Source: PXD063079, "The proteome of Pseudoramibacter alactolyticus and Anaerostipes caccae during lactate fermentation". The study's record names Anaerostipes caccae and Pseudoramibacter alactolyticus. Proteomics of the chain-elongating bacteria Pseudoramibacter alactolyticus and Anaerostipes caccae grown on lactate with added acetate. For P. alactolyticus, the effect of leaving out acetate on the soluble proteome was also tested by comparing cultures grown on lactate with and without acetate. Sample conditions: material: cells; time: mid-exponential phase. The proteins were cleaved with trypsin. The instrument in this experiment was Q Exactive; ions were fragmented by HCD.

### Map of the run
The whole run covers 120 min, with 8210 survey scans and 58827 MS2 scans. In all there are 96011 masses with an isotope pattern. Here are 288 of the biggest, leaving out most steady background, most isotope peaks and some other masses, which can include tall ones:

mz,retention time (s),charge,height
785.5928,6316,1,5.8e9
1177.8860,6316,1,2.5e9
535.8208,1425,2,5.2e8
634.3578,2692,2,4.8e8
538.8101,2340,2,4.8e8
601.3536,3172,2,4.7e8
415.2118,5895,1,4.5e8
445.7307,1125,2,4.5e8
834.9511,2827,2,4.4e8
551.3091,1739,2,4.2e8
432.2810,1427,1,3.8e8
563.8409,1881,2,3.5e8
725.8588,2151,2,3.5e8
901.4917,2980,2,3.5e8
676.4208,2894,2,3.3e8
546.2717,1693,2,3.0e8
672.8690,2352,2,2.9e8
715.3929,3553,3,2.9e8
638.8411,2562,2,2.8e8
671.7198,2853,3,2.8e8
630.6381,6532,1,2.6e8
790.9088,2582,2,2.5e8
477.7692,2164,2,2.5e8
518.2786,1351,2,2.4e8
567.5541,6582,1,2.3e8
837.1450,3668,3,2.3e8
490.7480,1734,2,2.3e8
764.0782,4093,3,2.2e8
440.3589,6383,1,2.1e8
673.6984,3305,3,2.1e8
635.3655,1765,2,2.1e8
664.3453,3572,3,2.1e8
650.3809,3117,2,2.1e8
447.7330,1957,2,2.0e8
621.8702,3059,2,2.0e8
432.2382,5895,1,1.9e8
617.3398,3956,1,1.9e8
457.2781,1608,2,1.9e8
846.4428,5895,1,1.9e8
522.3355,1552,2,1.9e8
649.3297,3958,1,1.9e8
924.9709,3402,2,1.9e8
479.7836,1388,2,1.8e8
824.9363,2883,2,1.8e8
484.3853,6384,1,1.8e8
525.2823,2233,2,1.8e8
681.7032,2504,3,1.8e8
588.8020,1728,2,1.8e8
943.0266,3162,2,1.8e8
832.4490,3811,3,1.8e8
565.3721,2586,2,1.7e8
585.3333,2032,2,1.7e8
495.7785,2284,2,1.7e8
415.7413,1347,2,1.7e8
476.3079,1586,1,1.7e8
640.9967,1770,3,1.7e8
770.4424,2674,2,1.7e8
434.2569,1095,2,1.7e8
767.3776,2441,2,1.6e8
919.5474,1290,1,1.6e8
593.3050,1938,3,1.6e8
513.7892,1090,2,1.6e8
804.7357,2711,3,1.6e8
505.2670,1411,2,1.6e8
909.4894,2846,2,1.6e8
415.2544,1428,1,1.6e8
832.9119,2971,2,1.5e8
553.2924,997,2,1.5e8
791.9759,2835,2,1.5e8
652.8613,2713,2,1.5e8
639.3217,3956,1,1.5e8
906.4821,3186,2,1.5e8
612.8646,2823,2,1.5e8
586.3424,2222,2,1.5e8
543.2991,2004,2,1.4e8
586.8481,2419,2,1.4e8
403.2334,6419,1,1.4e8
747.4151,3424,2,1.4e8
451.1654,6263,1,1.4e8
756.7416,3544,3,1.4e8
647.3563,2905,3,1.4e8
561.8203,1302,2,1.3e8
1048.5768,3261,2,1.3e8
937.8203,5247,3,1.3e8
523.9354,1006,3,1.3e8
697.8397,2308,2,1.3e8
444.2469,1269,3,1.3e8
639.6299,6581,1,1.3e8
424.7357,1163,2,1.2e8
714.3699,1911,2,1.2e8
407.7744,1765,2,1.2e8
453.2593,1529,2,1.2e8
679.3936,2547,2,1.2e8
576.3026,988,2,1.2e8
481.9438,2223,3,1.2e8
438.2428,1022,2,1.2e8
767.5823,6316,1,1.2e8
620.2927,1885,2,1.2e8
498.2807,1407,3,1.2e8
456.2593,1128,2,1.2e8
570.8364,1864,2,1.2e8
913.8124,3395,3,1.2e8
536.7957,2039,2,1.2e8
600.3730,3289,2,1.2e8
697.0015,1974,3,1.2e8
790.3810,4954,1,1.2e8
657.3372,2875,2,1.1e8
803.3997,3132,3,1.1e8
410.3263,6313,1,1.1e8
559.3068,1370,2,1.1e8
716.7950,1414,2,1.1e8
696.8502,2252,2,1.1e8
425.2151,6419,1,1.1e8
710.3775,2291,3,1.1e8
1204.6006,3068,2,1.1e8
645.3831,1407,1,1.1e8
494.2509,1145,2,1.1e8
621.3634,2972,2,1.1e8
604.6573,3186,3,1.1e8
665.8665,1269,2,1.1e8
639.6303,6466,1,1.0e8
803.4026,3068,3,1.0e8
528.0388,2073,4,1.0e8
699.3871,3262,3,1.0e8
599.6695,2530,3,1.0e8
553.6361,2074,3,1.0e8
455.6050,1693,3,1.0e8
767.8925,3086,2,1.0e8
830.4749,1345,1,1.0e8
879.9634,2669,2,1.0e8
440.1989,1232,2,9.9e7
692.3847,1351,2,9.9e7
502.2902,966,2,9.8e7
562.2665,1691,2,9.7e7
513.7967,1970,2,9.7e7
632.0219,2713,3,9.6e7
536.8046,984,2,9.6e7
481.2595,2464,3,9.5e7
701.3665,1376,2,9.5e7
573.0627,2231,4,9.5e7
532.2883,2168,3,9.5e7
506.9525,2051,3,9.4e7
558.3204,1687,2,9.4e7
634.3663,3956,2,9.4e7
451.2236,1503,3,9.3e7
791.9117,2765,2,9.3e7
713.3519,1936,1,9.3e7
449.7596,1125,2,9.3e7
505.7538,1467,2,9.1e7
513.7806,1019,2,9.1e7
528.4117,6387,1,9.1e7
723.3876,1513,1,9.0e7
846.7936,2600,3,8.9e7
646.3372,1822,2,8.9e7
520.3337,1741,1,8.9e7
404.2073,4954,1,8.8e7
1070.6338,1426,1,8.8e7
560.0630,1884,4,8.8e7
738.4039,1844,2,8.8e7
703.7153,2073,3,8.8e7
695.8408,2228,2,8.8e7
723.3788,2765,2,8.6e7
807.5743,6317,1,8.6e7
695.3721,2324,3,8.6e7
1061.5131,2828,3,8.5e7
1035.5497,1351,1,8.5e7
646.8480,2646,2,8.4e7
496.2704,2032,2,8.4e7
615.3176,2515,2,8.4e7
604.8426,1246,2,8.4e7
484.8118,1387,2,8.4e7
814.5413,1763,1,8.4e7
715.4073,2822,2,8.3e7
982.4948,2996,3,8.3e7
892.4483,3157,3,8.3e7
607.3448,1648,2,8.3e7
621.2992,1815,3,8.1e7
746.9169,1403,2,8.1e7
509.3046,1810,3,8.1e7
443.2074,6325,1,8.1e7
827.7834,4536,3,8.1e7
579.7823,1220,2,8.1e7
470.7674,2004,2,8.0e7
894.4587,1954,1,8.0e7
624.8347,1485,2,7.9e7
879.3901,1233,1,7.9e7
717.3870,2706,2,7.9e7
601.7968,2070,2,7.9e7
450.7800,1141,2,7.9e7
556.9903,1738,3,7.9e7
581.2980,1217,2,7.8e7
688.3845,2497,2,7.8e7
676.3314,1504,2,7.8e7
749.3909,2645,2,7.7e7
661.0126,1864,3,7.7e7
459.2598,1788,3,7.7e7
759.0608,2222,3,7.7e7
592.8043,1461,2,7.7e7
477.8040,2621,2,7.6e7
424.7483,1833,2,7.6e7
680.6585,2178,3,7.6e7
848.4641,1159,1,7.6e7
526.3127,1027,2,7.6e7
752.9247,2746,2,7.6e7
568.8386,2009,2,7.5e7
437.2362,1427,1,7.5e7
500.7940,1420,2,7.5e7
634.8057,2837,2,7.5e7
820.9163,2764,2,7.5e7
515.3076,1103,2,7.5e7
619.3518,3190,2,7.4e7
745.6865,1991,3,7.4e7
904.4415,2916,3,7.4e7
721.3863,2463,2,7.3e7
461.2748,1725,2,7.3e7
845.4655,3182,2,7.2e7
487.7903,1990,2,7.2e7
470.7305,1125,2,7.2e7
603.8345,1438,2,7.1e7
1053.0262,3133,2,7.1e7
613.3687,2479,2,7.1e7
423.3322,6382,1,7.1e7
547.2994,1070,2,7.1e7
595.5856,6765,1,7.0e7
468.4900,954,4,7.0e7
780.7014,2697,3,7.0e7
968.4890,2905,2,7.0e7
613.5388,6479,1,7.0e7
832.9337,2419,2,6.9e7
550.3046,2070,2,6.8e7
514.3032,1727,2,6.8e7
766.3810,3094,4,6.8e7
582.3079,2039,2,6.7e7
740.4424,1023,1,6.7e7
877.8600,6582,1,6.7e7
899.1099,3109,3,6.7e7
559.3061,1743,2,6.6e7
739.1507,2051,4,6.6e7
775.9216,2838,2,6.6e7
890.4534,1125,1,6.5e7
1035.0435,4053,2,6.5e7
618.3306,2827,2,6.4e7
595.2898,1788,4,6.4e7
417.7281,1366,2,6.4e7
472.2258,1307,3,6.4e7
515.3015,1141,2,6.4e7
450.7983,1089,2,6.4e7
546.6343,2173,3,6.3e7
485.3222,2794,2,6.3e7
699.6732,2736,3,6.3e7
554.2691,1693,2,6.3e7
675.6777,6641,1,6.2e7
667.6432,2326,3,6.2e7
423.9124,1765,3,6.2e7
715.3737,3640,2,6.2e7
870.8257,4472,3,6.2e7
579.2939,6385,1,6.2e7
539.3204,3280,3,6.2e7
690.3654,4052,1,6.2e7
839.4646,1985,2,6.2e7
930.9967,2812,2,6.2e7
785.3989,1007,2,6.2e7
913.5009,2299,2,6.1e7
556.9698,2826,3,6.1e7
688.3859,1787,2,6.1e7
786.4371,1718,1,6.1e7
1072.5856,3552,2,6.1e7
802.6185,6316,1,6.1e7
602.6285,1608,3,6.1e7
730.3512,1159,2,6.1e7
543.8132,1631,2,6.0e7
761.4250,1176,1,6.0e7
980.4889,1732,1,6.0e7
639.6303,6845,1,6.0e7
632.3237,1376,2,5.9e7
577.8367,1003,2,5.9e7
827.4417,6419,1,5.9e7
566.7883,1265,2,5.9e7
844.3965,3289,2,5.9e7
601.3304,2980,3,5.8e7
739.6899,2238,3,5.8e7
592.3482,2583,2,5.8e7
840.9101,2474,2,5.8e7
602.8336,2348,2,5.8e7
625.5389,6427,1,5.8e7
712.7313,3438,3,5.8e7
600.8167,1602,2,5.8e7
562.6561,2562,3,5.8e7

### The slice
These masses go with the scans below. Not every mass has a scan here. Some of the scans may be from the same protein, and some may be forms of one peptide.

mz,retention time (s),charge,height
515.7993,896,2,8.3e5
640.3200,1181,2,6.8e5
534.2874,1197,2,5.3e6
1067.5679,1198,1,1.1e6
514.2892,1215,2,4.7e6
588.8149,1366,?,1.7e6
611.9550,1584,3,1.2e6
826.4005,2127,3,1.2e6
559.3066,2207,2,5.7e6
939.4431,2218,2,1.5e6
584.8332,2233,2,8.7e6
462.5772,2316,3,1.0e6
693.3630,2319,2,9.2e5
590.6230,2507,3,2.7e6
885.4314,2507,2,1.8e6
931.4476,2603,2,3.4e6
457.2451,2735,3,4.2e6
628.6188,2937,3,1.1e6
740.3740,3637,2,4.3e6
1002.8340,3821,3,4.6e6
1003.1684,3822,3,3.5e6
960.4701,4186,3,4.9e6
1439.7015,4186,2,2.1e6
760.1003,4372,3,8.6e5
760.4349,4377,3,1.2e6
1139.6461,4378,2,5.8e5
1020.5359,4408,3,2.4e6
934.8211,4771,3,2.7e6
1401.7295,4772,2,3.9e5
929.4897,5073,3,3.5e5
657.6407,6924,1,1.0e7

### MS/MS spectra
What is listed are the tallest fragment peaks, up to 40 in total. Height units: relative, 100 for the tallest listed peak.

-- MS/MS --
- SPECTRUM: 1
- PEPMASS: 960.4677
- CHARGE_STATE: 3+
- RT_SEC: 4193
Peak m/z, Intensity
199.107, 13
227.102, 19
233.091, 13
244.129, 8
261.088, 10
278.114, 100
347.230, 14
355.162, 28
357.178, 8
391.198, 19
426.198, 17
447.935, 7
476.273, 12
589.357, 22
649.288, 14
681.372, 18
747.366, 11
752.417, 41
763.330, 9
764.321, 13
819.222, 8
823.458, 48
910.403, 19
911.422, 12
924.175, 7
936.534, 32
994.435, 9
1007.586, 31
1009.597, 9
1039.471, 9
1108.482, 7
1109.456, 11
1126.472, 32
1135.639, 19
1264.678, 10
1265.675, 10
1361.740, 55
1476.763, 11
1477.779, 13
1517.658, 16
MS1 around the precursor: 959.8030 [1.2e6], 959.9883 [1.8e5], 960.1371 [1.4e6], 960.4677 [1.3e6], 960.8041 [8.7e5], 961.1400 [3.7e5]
Candidate: YNIPTASYENFTDPEQALAYLETVK selected as M+2
Estimated confidence: 80%
Not ruled out: YNIPTASYEN(deam)FTDPEQALAYLETVK selected as M+1 (20%)
From: Phosphoribosylamine--glycine ligase (purD, B0MGP7, Anaerostipes caccae)
Ions assigned, assuming the first: 347.230 = y3 +TVK | 476.273 = y4 +E | 589.357 = y5 +L | 752.417 = y6 +Y | 823.458 = y7 +A | 936.534 = y8 +L | 1007.586 = y9 +A | 1135.639 = y10 +Q | 1264.678 = y11 +E | 1361.740 = y12 +P | 681.372 = y12^2+ | 1476.763 = y13 +D | 278.114 = b2 +YN | 391.198 = b3 +I | 747.366 = b7 | 1039.471 = b9 +YE | 261.088 = b2-17 | 199.107 = PT internal | 227.102 = PE internal | 355.162 = PEQ internal | 357.178 = PTAS internal | 426.198 = PEQA internal | 649.288 = PTASYE internal | 1265.675 = y11 isotope | 1477.779 = y13 isotope

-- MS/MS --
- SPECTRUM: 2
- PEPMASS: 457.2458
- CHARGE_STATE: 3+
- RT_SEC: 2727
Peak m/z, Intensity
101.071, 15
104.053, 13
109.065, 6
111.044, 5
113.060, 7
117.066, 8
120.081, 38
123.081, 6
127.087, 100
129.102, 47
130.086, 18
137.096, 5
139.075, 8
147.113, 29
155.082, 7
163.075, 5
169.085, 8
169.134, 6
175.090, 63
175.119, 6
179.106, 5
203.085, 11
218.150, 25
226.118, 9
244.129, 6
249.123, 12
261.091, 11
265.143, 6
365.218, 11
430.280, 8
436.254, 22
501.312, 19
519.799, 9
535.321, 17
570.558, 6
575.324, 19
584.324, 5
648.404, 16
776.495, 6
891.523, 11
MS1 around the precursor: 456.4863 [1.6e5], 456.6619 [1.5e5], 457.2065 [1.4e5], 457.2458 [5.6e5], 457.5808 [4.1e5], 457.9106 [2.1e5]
Candidate: AMEFDKLVAFAK
Estimated confidence: 99%
From: Phosphoribosylamine--glycine ligase (purD, B0MGP7, Anaerostipes caccae)
Ions assigned: 147.113 = y1 +K | 218.150 = y2 +A | 365.218 = y3 +F | 436.254 = y4 +A | 535.321 = y5 +V | 648.404 = y6 +L | 776.495 = y7 +K | 891.523 = y8 +D | 519.799 = y9^2+ +F | 584.324 = y10^2+ +E | 203.085 = b2 +AM | 129.102 = y1-18 | 130.086 = y1-17 | 575.324 = y10-18^2+ | 175.090 = a2 | 244.129 = DK internal | 261.091 = ME internal | 104.053 = imm(M) | 120.081 = imm(F)

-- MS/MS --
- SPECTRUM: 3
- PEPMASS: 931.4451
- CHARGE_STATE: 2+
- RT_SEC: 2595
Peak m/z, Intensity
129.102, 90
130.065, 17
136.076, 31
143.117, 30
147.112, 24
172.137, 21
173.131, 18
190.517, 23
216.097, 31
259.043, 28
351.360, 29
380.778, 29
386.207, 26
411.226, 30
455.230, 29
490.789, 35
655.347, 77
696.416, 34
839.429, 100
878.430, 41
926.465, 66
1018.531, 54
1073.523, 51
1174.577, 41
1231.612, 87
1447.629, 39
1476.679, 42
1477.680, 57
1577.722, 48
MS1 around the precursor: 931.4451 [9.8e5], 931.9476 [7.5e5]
Candidate: GLNTGGMGTFSPSPFYTK
Estimated confidence: 99%
From: Phosphoribosylamine--glycine ligase (purD, B0MGP7, Anaerostipes caccae)
Ions assigned: 147.112 = y1 +K | 411.226 = y3 +YT | 655.347 = y5 +PF | 839.429 = y7 +PS | 926.465 = y8 +S | 1073.523 = y9 +F | 1174.577 = y10 +T | 1231.612 = y11 +G | 1476.679 = y14 +GGM | 1577.722 = y15 +T | 386.207 = b4 | 129.102 = y1-18 | 143.117 = a2 | 216.097 = NT internal | 136.076 = imm(Y) | 1477.680 = y14 isotope

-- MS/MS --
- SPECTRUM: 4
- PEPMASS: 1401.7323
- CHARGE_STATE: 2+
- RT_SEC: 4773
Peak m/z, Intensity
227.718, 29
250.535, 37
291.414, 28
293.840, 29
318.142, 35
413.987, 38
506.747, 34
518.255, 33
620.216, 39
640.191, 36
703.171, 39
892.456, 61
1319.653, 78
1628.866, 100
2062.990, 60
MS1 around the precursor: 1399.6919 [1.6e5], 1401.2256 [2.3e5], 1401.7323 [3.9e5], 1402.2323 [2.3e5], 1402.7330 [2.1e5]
Candidate: QIGLTIIGM(ox)DDPLVGGVVDAFEAEGLR selected as M+1
Estimated confidence: 60%
From: Phosphoribosylamine--glycine ligase (purD, B0MGP7, Anaerostipes caccae), if the peptide is right
Ions assigned: 892.456 = y8 | 1319.653 = y13 | 1628.866 = y16 +PLV | 2062.990 = y20

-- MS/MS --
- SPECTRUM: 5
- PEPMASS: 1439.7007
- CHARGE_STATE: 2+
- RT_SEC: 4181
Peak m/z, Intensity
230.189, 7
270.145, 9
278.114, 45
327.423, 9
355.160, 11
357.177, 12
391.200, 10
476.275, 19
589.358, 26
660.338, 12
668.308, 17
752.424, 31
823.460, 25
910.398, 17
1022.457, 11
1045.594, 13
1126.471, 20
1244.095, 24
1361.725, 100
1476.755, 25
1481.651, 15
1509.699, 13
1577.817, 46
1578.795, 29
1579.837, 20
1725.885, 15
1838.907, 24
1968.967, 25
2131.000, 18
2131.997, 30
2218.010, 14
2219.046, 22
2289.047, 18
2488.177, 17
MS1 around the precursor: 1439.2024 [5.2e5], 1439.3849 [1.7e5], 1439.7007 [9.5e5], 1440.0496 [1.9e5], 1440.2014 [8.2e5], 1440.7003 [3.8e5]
Candidate: YNIPTASYENFTDPEQALAYLETVK selected as M+1
Estimated confidence: 85%
Not ruled out: YNIPTASYEN(deam)FTDPEQALAYLETVK (10%)
From: Phosphoribosylamine--glycine ligase (purD, B0MGP7, Anaerostipes caccae)
Ions assigned, assuming the first: 476.275 = y4 | 589.358 = y5 +L | 752.424 = y6 +Y | 823.460 = y7 +A | 1361.725 = y12 | 1476.755 = y13 +D | 1577.817 = y14 +T | 1838.907 = y16 +NF | 2131.000 = y18 +YE | 1244.095 = y22^2+ | 278.114 = b2 +YN | 391.200 = b3 +I | 660.338 = b6 +PTA | 2289.047 = b20 | 1022.457 = b9-17 | 270.145 = PTA internal | 355.160 = PEQ internal | 357.177 = PTAS internal | 2131.997 = y18 isotope

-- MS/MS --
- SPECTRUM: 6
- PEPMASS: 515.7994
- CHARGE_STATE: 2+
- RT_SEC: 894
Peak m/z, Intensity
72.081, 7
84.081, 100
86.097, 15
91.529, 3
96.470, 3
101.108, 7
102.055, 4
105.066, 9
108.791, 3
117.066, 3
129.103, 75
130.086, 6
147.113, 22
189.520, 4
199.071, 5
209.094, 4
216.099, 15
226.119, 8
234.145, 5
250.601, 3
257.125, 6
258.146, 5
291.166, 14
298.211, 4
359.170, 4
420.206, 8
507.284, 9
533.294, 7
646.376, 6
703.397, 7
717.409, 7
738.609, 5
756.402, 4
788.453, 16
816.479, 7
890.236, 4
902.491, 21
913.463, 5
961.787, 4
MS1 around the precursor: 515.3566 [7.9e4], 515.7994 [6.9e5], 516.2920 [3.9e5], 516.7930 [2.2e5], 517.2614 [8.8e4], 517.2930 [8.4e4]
Candidate: KNAAIIEGSK
Estimated confidence: 99%
From: Phosphoribosylamine--glycine ligase (purD, B0MGP7, Anaerostipes caccae)
Ions assigned: 147.113 = y1 +K | 234.145 = y2 +S | 291.166 = y3 +G | 420.206 = y4 +E | 533.294 = y5 +I | 646.376 = y6 +I | 717.409 = y7 +A | 788.453 = y8 +A | 902.491 = y9 +N | 129.103 = y1-18 | 130.086 = y1-17 | 258.146 = y5-18^2+ | 226.119 = b2-17 | 101.108 = a1 | 507.284 = precursor-17^2+ | 257.125 = NAA internal | 298.211 = AII internal | 84.081 = imm(K-17) | 86.097 = imm(L/I) | 102.055 = imm(E)

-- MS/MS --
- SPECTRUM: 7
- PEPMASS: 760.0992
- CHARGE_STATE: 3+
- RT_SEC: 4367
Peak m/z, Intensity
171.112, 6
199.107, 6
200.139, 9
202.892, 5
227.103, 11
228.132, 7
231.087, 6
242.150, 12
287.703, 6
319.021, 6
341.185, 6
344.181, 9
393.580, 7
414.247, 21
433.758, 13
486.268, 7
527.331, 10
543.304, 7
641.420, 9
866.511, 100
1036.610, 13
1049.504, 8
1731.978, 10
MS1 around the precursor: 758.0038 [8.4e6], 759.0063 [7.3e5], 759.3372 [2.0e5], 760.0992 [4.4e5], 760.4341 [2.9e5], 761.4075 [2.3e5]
Candidate: IQIDSSLPLFQGLPEIIPAAR
Estimated confidence: 90%
From: Anthranilate phosphoribosyltransferase (trpD, B0M9I0, Anaerostipes caccae)
Ions assigned: 414.247 = y4 | 527.331 = y5 +I | 866.511 = y8 +PEI | 433.758 = y8^2+ | 1036.610 = y10 +GL | 242.150 = b2 +IQ | 171.112 = GL internal | 199.107 = PE-28 internal | 227.103 = PE internal | 486.268 = PLFQ internal

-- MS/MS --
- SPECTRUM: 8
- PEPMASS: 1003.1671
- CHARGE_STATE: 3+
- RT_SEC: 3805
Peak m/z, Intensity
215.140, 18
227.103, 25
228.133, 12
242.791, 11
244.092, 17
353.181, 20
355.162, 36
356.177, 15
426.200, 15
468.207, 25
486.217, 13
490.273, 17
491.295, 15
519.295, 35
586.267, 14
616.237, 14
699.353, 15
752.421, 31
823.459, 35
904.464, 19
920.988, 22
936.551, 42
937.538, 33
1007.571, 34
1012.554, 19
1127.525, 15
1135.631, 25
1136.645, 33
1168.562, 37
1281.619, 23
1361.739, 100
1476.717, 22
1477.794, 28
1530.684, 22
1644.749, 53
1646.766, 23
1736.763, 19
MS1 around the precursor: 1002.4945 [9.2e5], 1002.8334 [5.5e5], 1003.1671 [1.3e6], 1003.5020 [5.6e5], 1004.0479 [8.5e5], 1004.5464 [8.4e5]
Candidate: KYNIPTASYENFTDPEQALAYLETVK selected as M+2
Estimated confidence: 90%
From: Phosphoribosylamine--glycine ligase (purD, B0MGP7, Anaerostipes caccae)
Ions assigned: 752.421 = y6 | 823.459 = y7 +A | 936.551 = y8 +L | 1007.571 = y9 +A | 1135.631 = y10 +Q | 1361.739 = y12 +PE | 519.295 = b4 | 1281.619 = b11 | 1644.749 = b14 +FTD | 1127.525 = b20^2+ | 227.103 = PE internal | 228.133 = NI internal | 244.092 = EN internal | 355.162 = PEQ internal | 426.200 = PEQA internal

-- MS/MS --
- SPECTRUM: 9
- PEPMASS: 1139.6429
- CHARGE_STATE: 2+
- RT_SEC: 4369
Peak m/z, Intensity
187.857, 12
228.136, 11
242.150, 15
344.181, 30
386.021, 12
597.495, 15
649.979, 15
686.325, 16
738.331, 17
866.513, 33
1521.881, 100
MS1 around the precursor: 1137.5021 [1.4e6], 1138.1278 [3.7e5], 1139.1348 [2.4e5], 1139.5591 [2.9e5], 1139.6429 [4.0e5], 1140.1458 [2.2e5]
Candidate: IQIDSSLPLFQGLPEIIPAAR
Estimated confidence: 60%
From: Anthranilate phosphoribosyltransferase (trpD, B0M9I0, Anaerostipes caccae), if the peptide is right
Ions assigned: 866.513 = y8 | 1521.881 = y14 | 242.150 = b2 +IQ

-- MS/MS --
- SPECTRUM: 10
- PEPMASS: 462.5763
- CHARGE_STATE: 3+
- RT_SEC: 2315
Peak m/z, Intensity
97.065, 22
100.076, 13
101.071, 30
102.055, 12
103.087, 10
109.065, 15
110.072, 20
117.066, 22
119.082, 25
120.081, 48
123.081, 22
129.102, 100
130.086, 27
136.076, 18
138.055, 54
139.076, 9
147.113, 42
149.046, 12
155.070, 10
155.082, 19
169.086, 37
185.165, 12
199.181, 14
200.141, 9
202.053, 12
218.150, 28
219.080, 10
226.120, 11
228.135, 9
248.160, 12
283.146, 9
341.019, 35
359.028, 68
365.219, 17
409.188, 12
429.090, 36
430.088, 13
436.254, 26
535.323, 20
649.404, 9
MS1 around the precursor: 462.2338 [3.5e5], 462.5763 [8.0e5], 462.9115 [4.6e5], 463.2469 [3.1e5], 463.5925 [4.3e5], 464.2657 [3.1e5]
Relative to scan 2, this peptide measures about 15.99 Da heavier. Recurring here: that scan's y1, y2, y3, y4 and y5. Moved by the same mass: that scan's b2 to 219.080.
Candidate: AM(ox)EFDKLVAFAK
Estimated confidence: 99%
From: Phosphoribosylamine--glycine ligase (purD, B0MGP7, Anaerostipes caccae)
Ions assigned: 147.113 = y1 +K | 218.150 = y2 +A | 365.219 = y3 +F | 436.254 = y4 +A | 535.323 = y5 +V | 219.080 = b2 +AM(ox) | 129.102 = y1-18 | 130.086 = y1-17 | 200.141 = y2-18 | 155.082 = b2-64 | 102.055 = imm(E) | 120.081 = imm(F)

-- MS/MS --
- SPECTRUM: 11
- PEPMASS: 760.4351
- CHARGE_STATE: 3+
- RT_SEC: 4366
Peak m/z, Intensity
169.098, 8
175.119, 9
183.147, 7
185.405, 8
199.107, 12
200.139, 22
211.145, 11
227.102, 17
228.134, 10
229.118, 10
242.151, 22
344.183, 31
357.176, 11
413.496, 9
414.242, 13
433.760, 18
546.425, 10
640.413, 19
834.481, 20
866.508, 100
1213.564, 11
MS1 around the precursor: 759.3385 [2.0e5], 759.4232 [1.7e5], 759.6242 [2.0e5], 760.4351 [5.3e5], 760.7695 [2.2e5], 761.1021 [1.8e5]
Candidate: IQIDSSLPLFQGLPEIIPAAR selected as M+1
Estimated confidence: 90%
From: Anthranilate phosphoribosyltransferase (trpD, B0M9I0, Anaerostipes caccae)
Ions assigned: 175.119 = y1 +R | 414.242 = y4 +PAA | 640.413 = y6 +II | 866.508 = y8 +PE | 433.760 = y8^2+ | 242.151 = b2 +IQ | 169.098 = PA internal | 183.147 = LP-28 internal | 199.107 = PE-28 internal | 211.145 = LP internal | 227.102 = PE internal | 229.118 = ID internal | 357.176 = QID internal

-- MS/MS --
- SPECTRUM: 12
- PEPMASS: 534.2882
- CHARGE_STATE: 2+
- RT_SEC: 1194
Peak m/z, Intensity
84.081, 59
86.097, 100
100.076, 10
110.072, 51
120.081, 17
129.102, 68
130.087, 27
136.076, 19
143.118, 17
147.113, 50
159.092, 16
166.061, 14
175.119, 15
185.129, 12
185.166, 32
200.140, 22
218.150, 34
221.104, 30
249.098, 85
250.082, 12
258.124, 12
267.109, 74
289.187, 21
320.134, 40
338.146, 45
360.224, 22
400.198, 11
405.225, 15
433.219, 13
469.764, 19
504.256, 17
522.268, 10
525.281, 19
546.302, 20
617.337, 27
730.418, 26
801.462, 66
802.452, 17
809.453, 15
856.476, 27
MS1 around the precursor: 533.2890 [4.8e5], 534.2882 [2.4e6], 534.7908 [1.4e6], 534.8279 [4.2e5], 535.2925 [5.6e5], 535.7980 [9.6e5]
Candidate: EHAIAWAAAK
Estimated confidence: 99%
From: Phosphoribosylamine--glycine ligase (purD, B0MGP7, Anaerostipes caccae)
Ions assigned: 147.113 = y1 +K | 218.150 = y2 +A | 289.187 = y3 +A | 360.224 = y4 +A | 546.302 = y5 +W | 617.337 = y6 +A | 730.418 = y7 +I | 801.462 = y8 +A | 469.764 = y9^2+ +H | 267.109 = b2 +EH | 338.146 = b3 +A | 522.268 = b5 +IA | 129.102 = y1-18 | 130.087 = y1-17 | 200.140 = y2-18 | 249.098 = b2-18 | 320.134 = b3-18 | 433.219 = b4-18 | 504.256 = b5-18 | 525.281 = precursor-18^2+ | 185.129 = AI internal | 258.124 = AW internal | 400.198 = AWAA internal | 84.081 = imm(K-17) | 86.097 = imm(L/I) | 110.072 = imm(H) | 159.092 = imm(W)

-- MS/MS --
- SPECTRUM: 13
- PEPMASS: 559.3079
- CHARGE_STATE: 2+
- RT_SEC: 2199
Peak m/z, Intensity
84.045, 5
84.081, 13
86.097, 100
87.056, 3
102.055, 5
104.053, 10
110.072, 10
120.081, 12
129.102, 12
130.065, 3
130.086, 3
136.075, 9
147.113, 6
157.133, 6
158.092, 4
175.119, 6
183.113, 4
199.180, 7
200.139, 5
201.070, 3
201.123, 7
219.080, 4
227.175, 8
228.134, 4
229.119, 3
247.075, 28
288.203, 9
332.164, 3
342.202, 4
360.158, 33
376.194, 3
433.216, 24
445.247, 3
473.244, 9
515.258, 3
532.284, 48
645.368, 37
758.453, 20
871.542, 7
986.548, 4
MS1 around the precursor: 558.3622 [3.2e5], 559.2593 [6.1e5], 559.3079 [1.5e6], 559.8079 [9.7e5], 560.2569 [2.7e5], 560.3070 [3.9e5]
Candidate: MDILIVGSGGR
Estimated confidence: 99%
From: Phosphoribosylamine--glycine ligase (purD, B0MGP7, Anaerostipes caccae)
Ions assigned: 175.119 = y1 +R | 376.194 = y4 +SGG | 433.216 = y5 +G | 532.284 = y6 +V | 645.368 = y7 +I | 758.453 = y8 +L | 871.542 = y9 +I | 247.075 = b2 +MD | 360.158 = b3 +I | 473.244 = b4 +L | 158.092 = y1-17 | 515.258 = y6-17 | 219.080 = a2 | 332.164 = a3 | 445.247 = a4 | 199.180 = IL-28 internal | 201.123 = DI-28 internal | 227.175 = IL internal | 229.119 = DI internal | 342.202 = DIL internal | 86.097 = imm(L/I) | 104.053 = imm(M)

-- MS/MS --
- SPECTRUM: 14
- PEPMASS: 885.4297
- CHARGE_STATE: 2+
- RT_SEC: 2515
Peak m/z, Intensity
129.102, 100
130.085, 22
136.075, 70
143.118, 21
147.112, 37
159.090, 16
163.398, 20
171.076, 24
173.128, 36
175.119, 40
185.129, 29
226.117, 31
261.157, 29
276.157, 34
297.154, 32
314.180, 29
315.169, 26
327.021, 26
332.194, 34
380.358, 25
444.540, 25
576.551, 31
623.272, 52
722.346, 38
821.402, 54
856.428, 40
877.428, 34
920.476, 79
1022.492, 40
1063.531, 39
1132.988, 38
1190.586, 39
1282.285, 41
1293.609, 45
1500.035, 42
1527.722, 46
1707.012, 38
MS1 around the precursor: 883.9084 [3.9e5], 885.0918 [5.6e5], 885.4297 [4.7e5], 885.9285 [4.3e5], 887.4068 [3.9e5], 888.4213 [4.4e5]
Candidate: KNAYEAAEWIDFANK
Estimated confidence: 99%
From: Phosphoribosylamine--glycine ligase (purD, B0MGP7, Anaerostipes caccae)
Ions assigned: 147.112 = y1 +K | 261.157 = y2 +N | 332.194 = y3 +A | 1022.492 = y8 | 1293.609 = y11 +EAA | 1527.722 = y13 +AY | 314.180 = b3 +KNA | 129.102 = y1-18 | 130.085 = y1-17 | 315.169 = y3-17 | 226.117 = b2-17 | 297.154 = b3-17 | 136.075 = imm(Y) | 159.090 = imm(W)

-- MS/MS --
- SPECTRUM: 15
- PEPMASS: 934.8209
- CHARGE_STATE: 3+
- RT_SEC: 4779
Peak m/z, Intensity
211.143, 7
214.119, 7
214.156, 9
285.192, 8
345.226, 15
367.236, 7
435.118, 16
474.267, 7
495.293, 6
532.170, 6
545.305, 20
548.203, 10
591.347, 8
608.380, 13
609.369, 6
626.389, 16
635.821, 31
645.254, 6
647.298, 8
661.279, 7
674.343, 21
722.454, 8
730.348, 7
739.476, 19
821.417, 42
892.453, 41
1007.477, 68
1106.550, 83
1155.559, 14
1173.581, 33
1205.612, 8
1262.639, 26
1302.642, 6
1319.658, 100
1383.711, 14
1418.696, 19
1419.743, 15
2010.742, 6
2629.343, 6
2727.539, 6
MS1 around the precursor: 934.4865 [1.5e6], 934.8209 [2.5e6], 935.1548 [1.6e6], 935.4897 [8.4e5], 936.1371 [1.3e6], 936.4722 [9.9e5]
Candidate: QIGLTIIGM(ox)DDPLVGGVVDAFEAEGLR selected as M+1
Estimated confidence: 99%
From: Phosphoribosylamine--glycine ligase (purD, B0MGP7, Anaerostipes caccae)
Ions assigned: 345.226 = y3 +GLR | 474.267 = y4 +E | 545.305 = y5 +A | 674.343 = y6 +E | 821.417 = y7 +F | 892.453 = y8 +A | 1007.477 = y9 +D | 1106.550 = y10 +V | 1205.612 = y11 +V | 1262.639 = y12 +G | 1319.658 = y13 +G | 626.389 = b6 | 739.476 = b7 +I | 1173.581 = b11 | 1383.711 = b13 +PL | 1302.642 = y13-17 | 495.293 = b5-18 | 608.380 = b6-18 | 609.369 = b6-17 | 722.454 = b7-17 | 1155.559 = b11-18 | 214.156 = a2 | 211.143 = PL internal | 214.119 = VGG internal | 367.236 = PLVG internal | 435.118 = GM(ox)DD internal

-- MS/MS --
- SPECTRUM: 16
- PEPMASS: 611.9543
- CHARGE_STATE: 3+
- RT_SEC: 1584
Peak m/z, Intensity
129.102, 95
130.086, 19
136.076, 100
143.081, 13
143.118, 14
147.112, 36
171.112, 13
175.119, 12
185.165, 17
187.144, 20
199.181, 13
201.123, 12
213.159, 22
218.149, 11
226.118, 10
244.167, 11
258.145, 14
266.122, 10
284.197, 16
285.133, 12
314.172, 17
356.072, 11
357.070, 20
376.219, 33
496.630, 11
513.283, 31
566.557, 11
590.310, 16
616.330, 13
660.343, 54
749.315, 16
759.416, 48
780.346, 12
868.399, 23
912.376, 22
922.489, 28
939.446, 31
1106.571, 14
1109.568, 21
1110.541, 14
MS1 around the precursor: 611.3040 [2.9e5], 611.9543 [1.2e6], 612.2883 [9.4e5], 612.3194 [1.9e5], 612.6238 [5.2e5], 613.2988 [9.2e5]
Candidate: FKDQDDYYVFHAGTK
Estimated confidence: 99%
From: Phosphoribosylamine--glycine ligase (purD, B0MGP7, Anaerostipes caccae)
Ions assigned: 147.112 = y1 +K | 376.219 = y4 +AGT | 513.283 = y5 +H | 660.343 = y6 +F | 759.416 = y7 +V | 922.489 = y8 +Y | 749.315 = b6 | 912.376 = b7 +Y | 129.102 = y1-18 | 130.086 = y1-17 | 136.076 = imm(Y)

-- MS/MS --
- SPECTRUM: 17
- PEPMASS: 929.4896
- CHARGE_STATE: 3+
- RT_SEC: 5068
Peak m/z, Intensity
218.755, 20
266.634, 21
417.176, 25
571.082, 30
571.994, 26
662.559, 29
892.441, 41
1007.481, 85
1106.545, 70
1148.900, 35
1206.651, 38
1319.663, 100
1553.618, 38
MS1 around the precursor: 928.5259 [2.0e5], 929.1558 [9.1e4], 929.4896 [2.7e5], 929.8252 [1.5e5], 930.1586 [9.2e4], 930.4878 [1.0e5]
Candidate: QIGLTIIGMDDPLVGGVVDAFEAEGLR selected as M+1
Estimated confidence: 60%
From: Phosphoribosylamine--glycine ligase (purD, B0MGP7, Anaerostipes caccae), if the peptide is right
Ions assigned: 892.441 = y8 | 1007.481 = y9 +D | 1106.545 = y10 +V | 1319.663 = y13 +GGV

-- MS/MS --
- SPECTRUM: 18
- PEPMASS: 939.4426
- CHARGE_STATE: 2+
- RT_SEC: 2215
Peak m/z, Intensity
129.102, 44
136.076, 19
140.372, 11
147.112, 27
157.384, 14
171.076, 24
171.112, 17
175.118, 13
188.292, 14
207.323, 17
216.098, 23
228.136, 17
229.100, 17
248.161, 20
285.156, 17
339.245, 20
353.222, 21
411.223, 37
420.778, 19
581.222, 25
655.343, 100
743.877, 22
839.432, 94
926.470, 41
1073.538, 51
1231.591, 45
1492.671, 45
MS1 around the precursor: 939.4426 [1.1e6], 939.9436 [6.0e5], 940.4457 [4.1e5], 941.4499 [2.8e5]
Compared with scan 3, this peptide measures about 15.99 Da heavier. Recurring here: that scan's y1, y3, y5, y7, y8, y9 and y11. Shifted by that mass: that scan's y14 to 1492.671.
Candidate: GLNTGGM(ox)GTFSPSPFYTK
Estimated confidence: 99%
From: Phosphoribosylamine--glycine ligase (purD, B0MGP7, Anaerostipes caccae)
Ions assigned: 147.112 = y1 +K | 248.161 = y2 +T | 411.223 = y3 +Y | 655.343 = y5 +PF | 839.432 = y7 +PS | 926.470 = y8 +S | 1073.538 = y9 +F | 1231.591 = y11 +GT | 1492.671 = y14 +GGM(ox) | 171.112 = b2 +GL | 285.156 = b3 +N | 129.102 = y1-18 | 216.098 = NT internal | 228.136 = LN internal | 136.076 = imm(Y)

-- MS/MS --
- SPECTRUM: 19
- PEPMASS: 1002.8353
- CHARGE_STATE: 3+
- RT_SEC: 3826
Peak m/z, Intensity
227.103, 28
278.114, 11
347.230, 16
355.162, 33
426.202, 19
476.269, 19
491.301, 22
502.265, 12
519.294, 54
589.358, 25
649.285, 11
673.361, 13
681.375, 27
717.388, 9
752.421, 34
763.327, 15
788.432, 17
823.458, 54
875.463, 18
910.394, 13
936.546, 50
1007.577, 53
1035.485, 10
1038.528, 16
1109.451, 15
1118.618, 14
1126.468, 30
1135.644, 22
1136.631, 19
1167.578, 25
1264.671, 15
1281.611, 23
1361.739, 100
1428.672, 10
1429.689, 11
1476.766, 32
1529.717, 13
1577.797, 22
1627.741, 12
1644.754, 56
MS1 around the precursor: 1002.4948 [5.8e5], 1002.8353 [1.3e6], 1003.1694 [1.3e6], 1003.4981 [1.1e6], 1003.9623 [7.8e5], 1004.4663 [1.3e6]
Candidate: KYNIPTASYENFTDPEQALAYLETVK selected as M+1
Estimated confidence: 99%
From: Phosphoribosylamine--glycine ligase (purD, B0MGP7, Anaerostipes caccae)
Ions assigned: 347.230 = y3 +TVK | 476.269 = y4 +E | 589.358 = y5 +L | 752.421 = y6 +Y | 823.458 = y7 +A | 936.546 = y8 +L | 1007.577 = y9 +A | 1135.644 = y10 +Q | 1264.671 = y11 +E | 1361.739 = y12 +P | 681.375 = y12^2+ | 1476.766 = y13 +D | 1577.797 = y14 +T | 519.294 = b4 | 717.388 = b6 +PT | 788.432 = b7 +A | 875.463 = b8 +S | 1038.528 = b9 +Y | 1167.578 = b10 +E | 1281.611 = b11 +N | 1428.672 = b12 +F | 1529.717 = b13 +T | 1644.754 = b14 +D | 1035.485 = b18^2+ | 1118.618 = y10-17 | 502.265 = b4-17 | 1627.741 = b14-17 | 491.301 = a4 | 227.103 = PE internal | 278.114 = YN internal | 355.162 = PEQ internal | 426.202 = PEQA internal | 649.285 = PTASYE internal

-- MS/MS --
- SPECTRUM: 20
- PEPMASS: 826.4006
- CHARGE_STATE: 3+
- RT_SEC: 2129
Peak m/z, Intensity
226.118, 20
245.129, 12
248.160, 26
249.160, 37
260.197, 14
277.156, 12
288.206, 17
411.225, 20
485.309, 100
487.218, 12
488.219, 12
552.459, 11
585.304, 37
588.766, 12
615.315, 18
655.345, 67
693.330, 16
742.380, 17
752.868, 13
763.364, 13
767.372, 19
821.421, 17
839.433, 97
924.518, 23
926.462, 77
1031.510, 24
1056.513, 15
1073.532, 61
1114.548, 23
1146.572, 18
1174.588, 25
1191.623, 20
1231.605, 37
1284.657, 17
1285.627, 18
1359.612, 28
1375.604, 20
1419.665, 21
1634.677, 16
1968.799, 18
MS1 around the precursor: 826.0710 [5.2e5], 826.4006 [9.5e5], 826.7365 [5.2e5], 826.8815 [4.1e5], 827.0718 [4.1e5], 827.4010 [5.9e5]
Candidate: AKDGDKGLNTGGMGTFSPSPFYTK selected as M+1
Estimated confidence: 98%
From: Phosphoribosylamine--glycine ligase (purD, B0MGP7, Anaerostipes caccae)
Ions assigned: 248.160 = y2 +TK | 411.225 = y3 +Y | 655.345 = y5 +PF | 742.380 = y6 +S | 839.433 = y7 +P | 926.462 = y8 +S | 1073.532 = y9 +F | 1174.588 = y10 +T | 1231.605 = y11 +G | 1419.665 = y13 +GM | 487.218 = b5 | 615.315 = b6 +K | 1114.548 = b12 | 821.421 = y7-18 | 1056.513 = y9-17 | 693.330 = b15-18^2+ | 245.129 = PF internal

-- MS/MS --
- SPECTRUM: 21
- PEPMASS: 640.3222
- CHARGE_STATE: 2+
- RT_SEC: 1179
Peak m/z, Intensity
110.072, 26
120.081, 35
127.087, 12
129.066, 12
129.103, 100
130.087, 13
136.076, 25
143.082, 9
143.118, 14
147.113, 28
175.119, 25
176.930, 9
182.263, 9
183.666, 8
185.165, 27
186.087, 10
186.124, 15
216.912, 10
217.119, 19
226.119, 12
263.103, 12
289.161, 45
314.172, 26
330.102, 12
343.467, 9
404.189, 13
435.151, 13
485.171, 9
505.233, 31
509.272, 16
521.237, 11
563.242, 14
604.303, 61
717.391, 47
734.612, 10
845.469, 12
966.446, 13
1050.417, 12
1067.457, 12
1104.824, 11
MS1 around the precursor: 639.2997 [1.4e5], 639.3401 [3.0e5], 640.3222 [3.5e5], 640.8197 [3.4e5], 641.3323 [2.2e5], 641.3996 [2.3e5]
Candidate: FDGDKIVTN(deam)GGR
Estimated confidence: 99%
From: Phosphoribosylamine--glycine ligase (purD, B0MGP7, Anaerostipes caccae)
Ions assigned: 175.119 = y1 +R | 289.161 = y3 +GG | 404.189 = y4 +N(deam) | 505.233 = y5 +T | 604.303 = y6 +V | 717.391 = y7 +I | 845.469 = y8 +K | 509.272 = y10^2+ +GD | 263.103 = b2 +FD | 435.151 = b4 +GD | 563.242 = b5 +K | 120.081 = imm(F)

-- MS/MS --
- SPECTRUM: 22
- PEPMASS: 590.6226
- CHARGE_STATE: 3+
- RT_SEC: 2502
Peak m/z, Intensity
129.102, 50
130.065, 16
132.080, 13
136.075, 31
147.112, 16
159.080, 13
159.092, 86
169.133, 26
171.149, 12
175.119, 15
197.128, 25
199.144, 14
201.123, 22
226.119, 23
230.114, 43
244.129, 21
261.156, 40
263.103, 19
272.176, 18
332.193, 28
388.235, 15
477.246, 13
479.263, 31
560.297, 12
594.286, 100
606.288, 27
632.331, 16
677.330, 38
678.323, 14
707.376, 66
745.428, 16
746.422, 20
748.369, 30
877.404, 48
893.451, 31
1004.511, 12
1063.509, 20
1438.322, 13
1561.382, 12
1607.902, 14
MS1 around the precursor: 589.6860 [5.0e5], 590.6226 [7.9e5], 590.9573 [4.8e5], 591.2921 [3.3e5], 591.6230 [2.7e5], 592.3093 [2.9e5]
The same neutral mass as scan 14, at another charge and at about the same time. Shared peaks include scan 14's y1, y2 and y3.
Candidate: KNAYEAAEWIDFANK
Estimated confidence: 99%
From: Phosphoribosylamine--glycine ligase (purD, B0MGP7, Anaerostipes caccae)
Ions assigned: 147.112 = y1 +K | 261.156 = y2 +N | 332.193 = y3 +A | 479.263 = y4 +F | 594.286 = y5 +D | 707.376 = y6 +I | 893.451 = y7 +W | 477.246 = b4 | 606.288 = b5 +E | 677.330 = b6 +A | 748.369 = b7 +A | 877.404 = b8 +E | 129.102 = y1-18 | 244.129 = y2-17 | 226.119 = b2-17 | 263.103 = DF internal | 136.075 = imm(Y) | 159.092 = imm(W)

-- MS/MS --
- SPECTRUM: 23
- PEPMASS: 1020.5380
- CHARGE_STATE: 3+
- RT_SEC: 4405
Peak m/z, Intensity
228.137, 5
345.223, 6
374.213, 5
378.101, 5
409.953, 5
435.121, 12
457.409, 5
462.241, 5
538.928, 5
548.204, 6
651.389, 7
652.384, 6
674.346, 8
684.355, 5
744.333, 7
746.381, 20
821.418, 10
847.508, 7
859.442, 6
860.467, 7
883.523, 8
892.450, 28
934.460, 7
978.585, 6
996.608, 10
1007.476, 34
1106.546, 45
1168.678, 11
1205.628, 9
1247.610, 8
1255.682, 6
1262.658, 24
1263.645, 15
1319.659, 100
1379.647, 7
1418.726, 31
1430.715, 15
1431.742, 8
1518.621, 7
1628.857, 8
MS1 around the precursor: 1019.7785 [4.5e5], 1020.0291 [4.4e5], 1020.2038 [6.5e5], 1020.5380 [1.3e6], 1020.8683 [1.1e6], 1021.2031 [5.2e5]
Candidate: EKQIGLTIIGM(ox)DDPLVGGVVDAFEAEGLR selected as M+1
Estimated confidence: 90%
From: Phosphoribosylamine--glycine ligase (purD, B0MGP7, Anaerostipes caccae)
Ions assigned: 345.223 = y3 +GLR | 674.346 = y6 +EAE | 821.418 = y7 +F | 892.450 = y8 +A | 1007.476 = y9 +D | 1106.546 = y10 +V | 1319.659 = y13 +GGV | 1418.726 = y14 +V | 1628.857 = y16 +PL | 883.523 = b8 | 996.608 = b9 +I | 1430.715 = b13 | 651.389 = b6-18 | 435.121 = GM(ox)DD internal

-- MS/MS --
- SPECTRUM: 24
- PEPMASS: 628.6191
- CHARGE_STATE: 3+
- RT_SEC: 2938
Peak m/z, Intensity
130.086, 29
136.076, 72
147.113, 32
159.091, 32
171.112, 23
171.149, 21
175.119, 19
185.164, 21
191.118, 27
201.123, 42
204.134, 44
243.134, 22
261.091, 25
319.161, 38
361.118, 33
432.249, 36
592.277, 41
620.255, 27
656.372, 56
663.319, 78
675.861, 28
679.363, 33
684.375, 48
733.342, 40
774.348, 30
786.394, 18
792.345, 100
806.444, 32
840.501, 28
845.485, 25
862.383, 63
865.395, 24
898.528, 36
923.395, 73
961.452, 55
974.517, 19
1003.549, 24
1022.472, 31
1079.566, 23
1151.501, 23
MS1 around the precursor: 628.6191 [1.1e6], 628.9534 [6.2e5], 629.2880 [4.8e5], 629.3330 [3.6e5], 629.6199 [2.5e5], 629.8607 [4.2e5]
Candidate: MKNDMIEVMEAC(cam)IDGK
Estimated confidence: 99%
From: Phosphoribosylamine--glycine ligase (purD, B0MGP7, Anaerostipes caccae)
Ions assigned: 147.113 = y1 +K | 204.134 = y2 +G | 319.161 = y3 +D | 432.249 = y4 +I | 592.277 = y5 +C(cam) | 663.319 = y6 +A | 792.345 = y7 +E | 923.395 = y8 +M | 1022.472 = y9 +V | 1151.501 = y10 +E | 620.255 = b5 | 733.342 = b6 +I | 862.383 = b7 +E | 961.452 = b8 +V | 130.086 = y1-17 | 774.348 = y7-18 | 243.134 = IE internal | 261.091 = ME internal | 361.118 = NDM internal

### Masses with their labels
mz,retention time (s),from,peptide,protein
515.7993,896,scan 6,KNAAIIEGSK,purD
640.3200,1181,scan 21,FDGDKIVTN(deam)GGR,purD
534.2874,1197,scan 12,EHAIAWAAAK,purD
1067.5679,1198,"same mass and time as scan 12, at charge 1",EHAIAWAAAK,purD
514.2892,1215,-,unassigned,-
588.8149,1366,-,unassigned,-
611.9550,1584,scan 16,FKDQDDYYVFHAGTK,purD
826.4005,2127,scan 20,AKDGDKGLNTGGMGTFSPSPFYTK selected as M+1,purD
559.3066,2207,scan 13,MDILIVGSGGR,purD
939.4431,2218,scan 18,GLNTGGM(ox)GTFSPSPFYTK,purD
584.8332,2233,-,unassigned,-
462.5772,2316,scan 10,AM(ox)EFDKLVAFAK,purD
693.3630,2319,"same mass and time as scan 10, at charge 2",AM(ox)EFDKLVAFAK,purD
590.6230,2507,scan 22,KNAYEAAEWIDFANK,purD
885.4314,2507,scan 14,KNAYEAAEWIDFANK,purD
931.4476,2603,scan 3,GLNTGGMGTFSPSPFYTK,purD
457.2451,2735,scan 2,AMEFDKLVAFAK,purD
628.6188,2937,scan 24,MKNDMIEVMEAC(cam)IDGK,purD
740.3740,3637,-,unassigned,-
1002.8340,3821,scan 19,KYNIPTASYENFTDPEQALAYLETVK selected as M+1,purD
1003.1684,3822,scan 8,KYNIPTASYENFTDPEQALAYLETVK selected as M+2,purD
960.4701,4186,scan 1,YNIPTASYENFTDPEQALAYLETVK selected as M+2 (uncertain),purD
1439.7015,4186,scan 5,YNIPTASYENFTDPEQALAYLETVK selected as M+1,purD
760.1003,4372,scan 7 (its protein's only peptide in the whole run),IQIDSSLPLFQGLPEIIPAAR,trpD (rests on one peptide)
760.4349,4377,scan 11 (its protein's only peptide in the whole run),IQIDSSLPLFQGLPEIIPAAR selected as M+1,trpD (rests on one peptide)
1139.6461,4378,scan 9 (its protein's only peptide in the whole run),IQIDSSLPLFQGLPEIIPAAR (uncertain),"trpD, if the peptide is right (rests on one peptide)"
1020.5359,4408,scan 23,EKQIGLTIIGM(ox)DDPLVGGVVDAFEAEGLR selected as M+1,purD
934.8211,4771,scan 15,QIGLTIIGM(ox)DDPLVGGVVDAFEAEGLR selected as M+1,purD
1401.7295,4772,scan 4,QIGLTIIGM(ox)DDPLVGGVVDAFEAEGLR selected as M+1 (uncertain),"purD, if the peptide is right"
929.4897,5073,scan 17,QIGLTIIGMDDPLVGGVVDAFEAEGLR selected as M+1 (uncertain),"purD, if the peptide is right"
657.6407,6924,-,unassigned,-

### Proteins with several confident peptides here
- Scans 1, 2, 3, 5, 6, 8, 10, 12, 13, 14, 15, 16, 18, 19, 20, 21, 22, 23 and 24: 14 peptides of Phosphoribosylamine--glycine ligase (purD, B0MGP7, Anaerostipes caccae). These scans cover residues 1-21, 48-88, 94-103, 112-137, 216-239, 300-315, 354-380 and 396-410 of its 423 residues. Scans 4 and 17 may belong here too.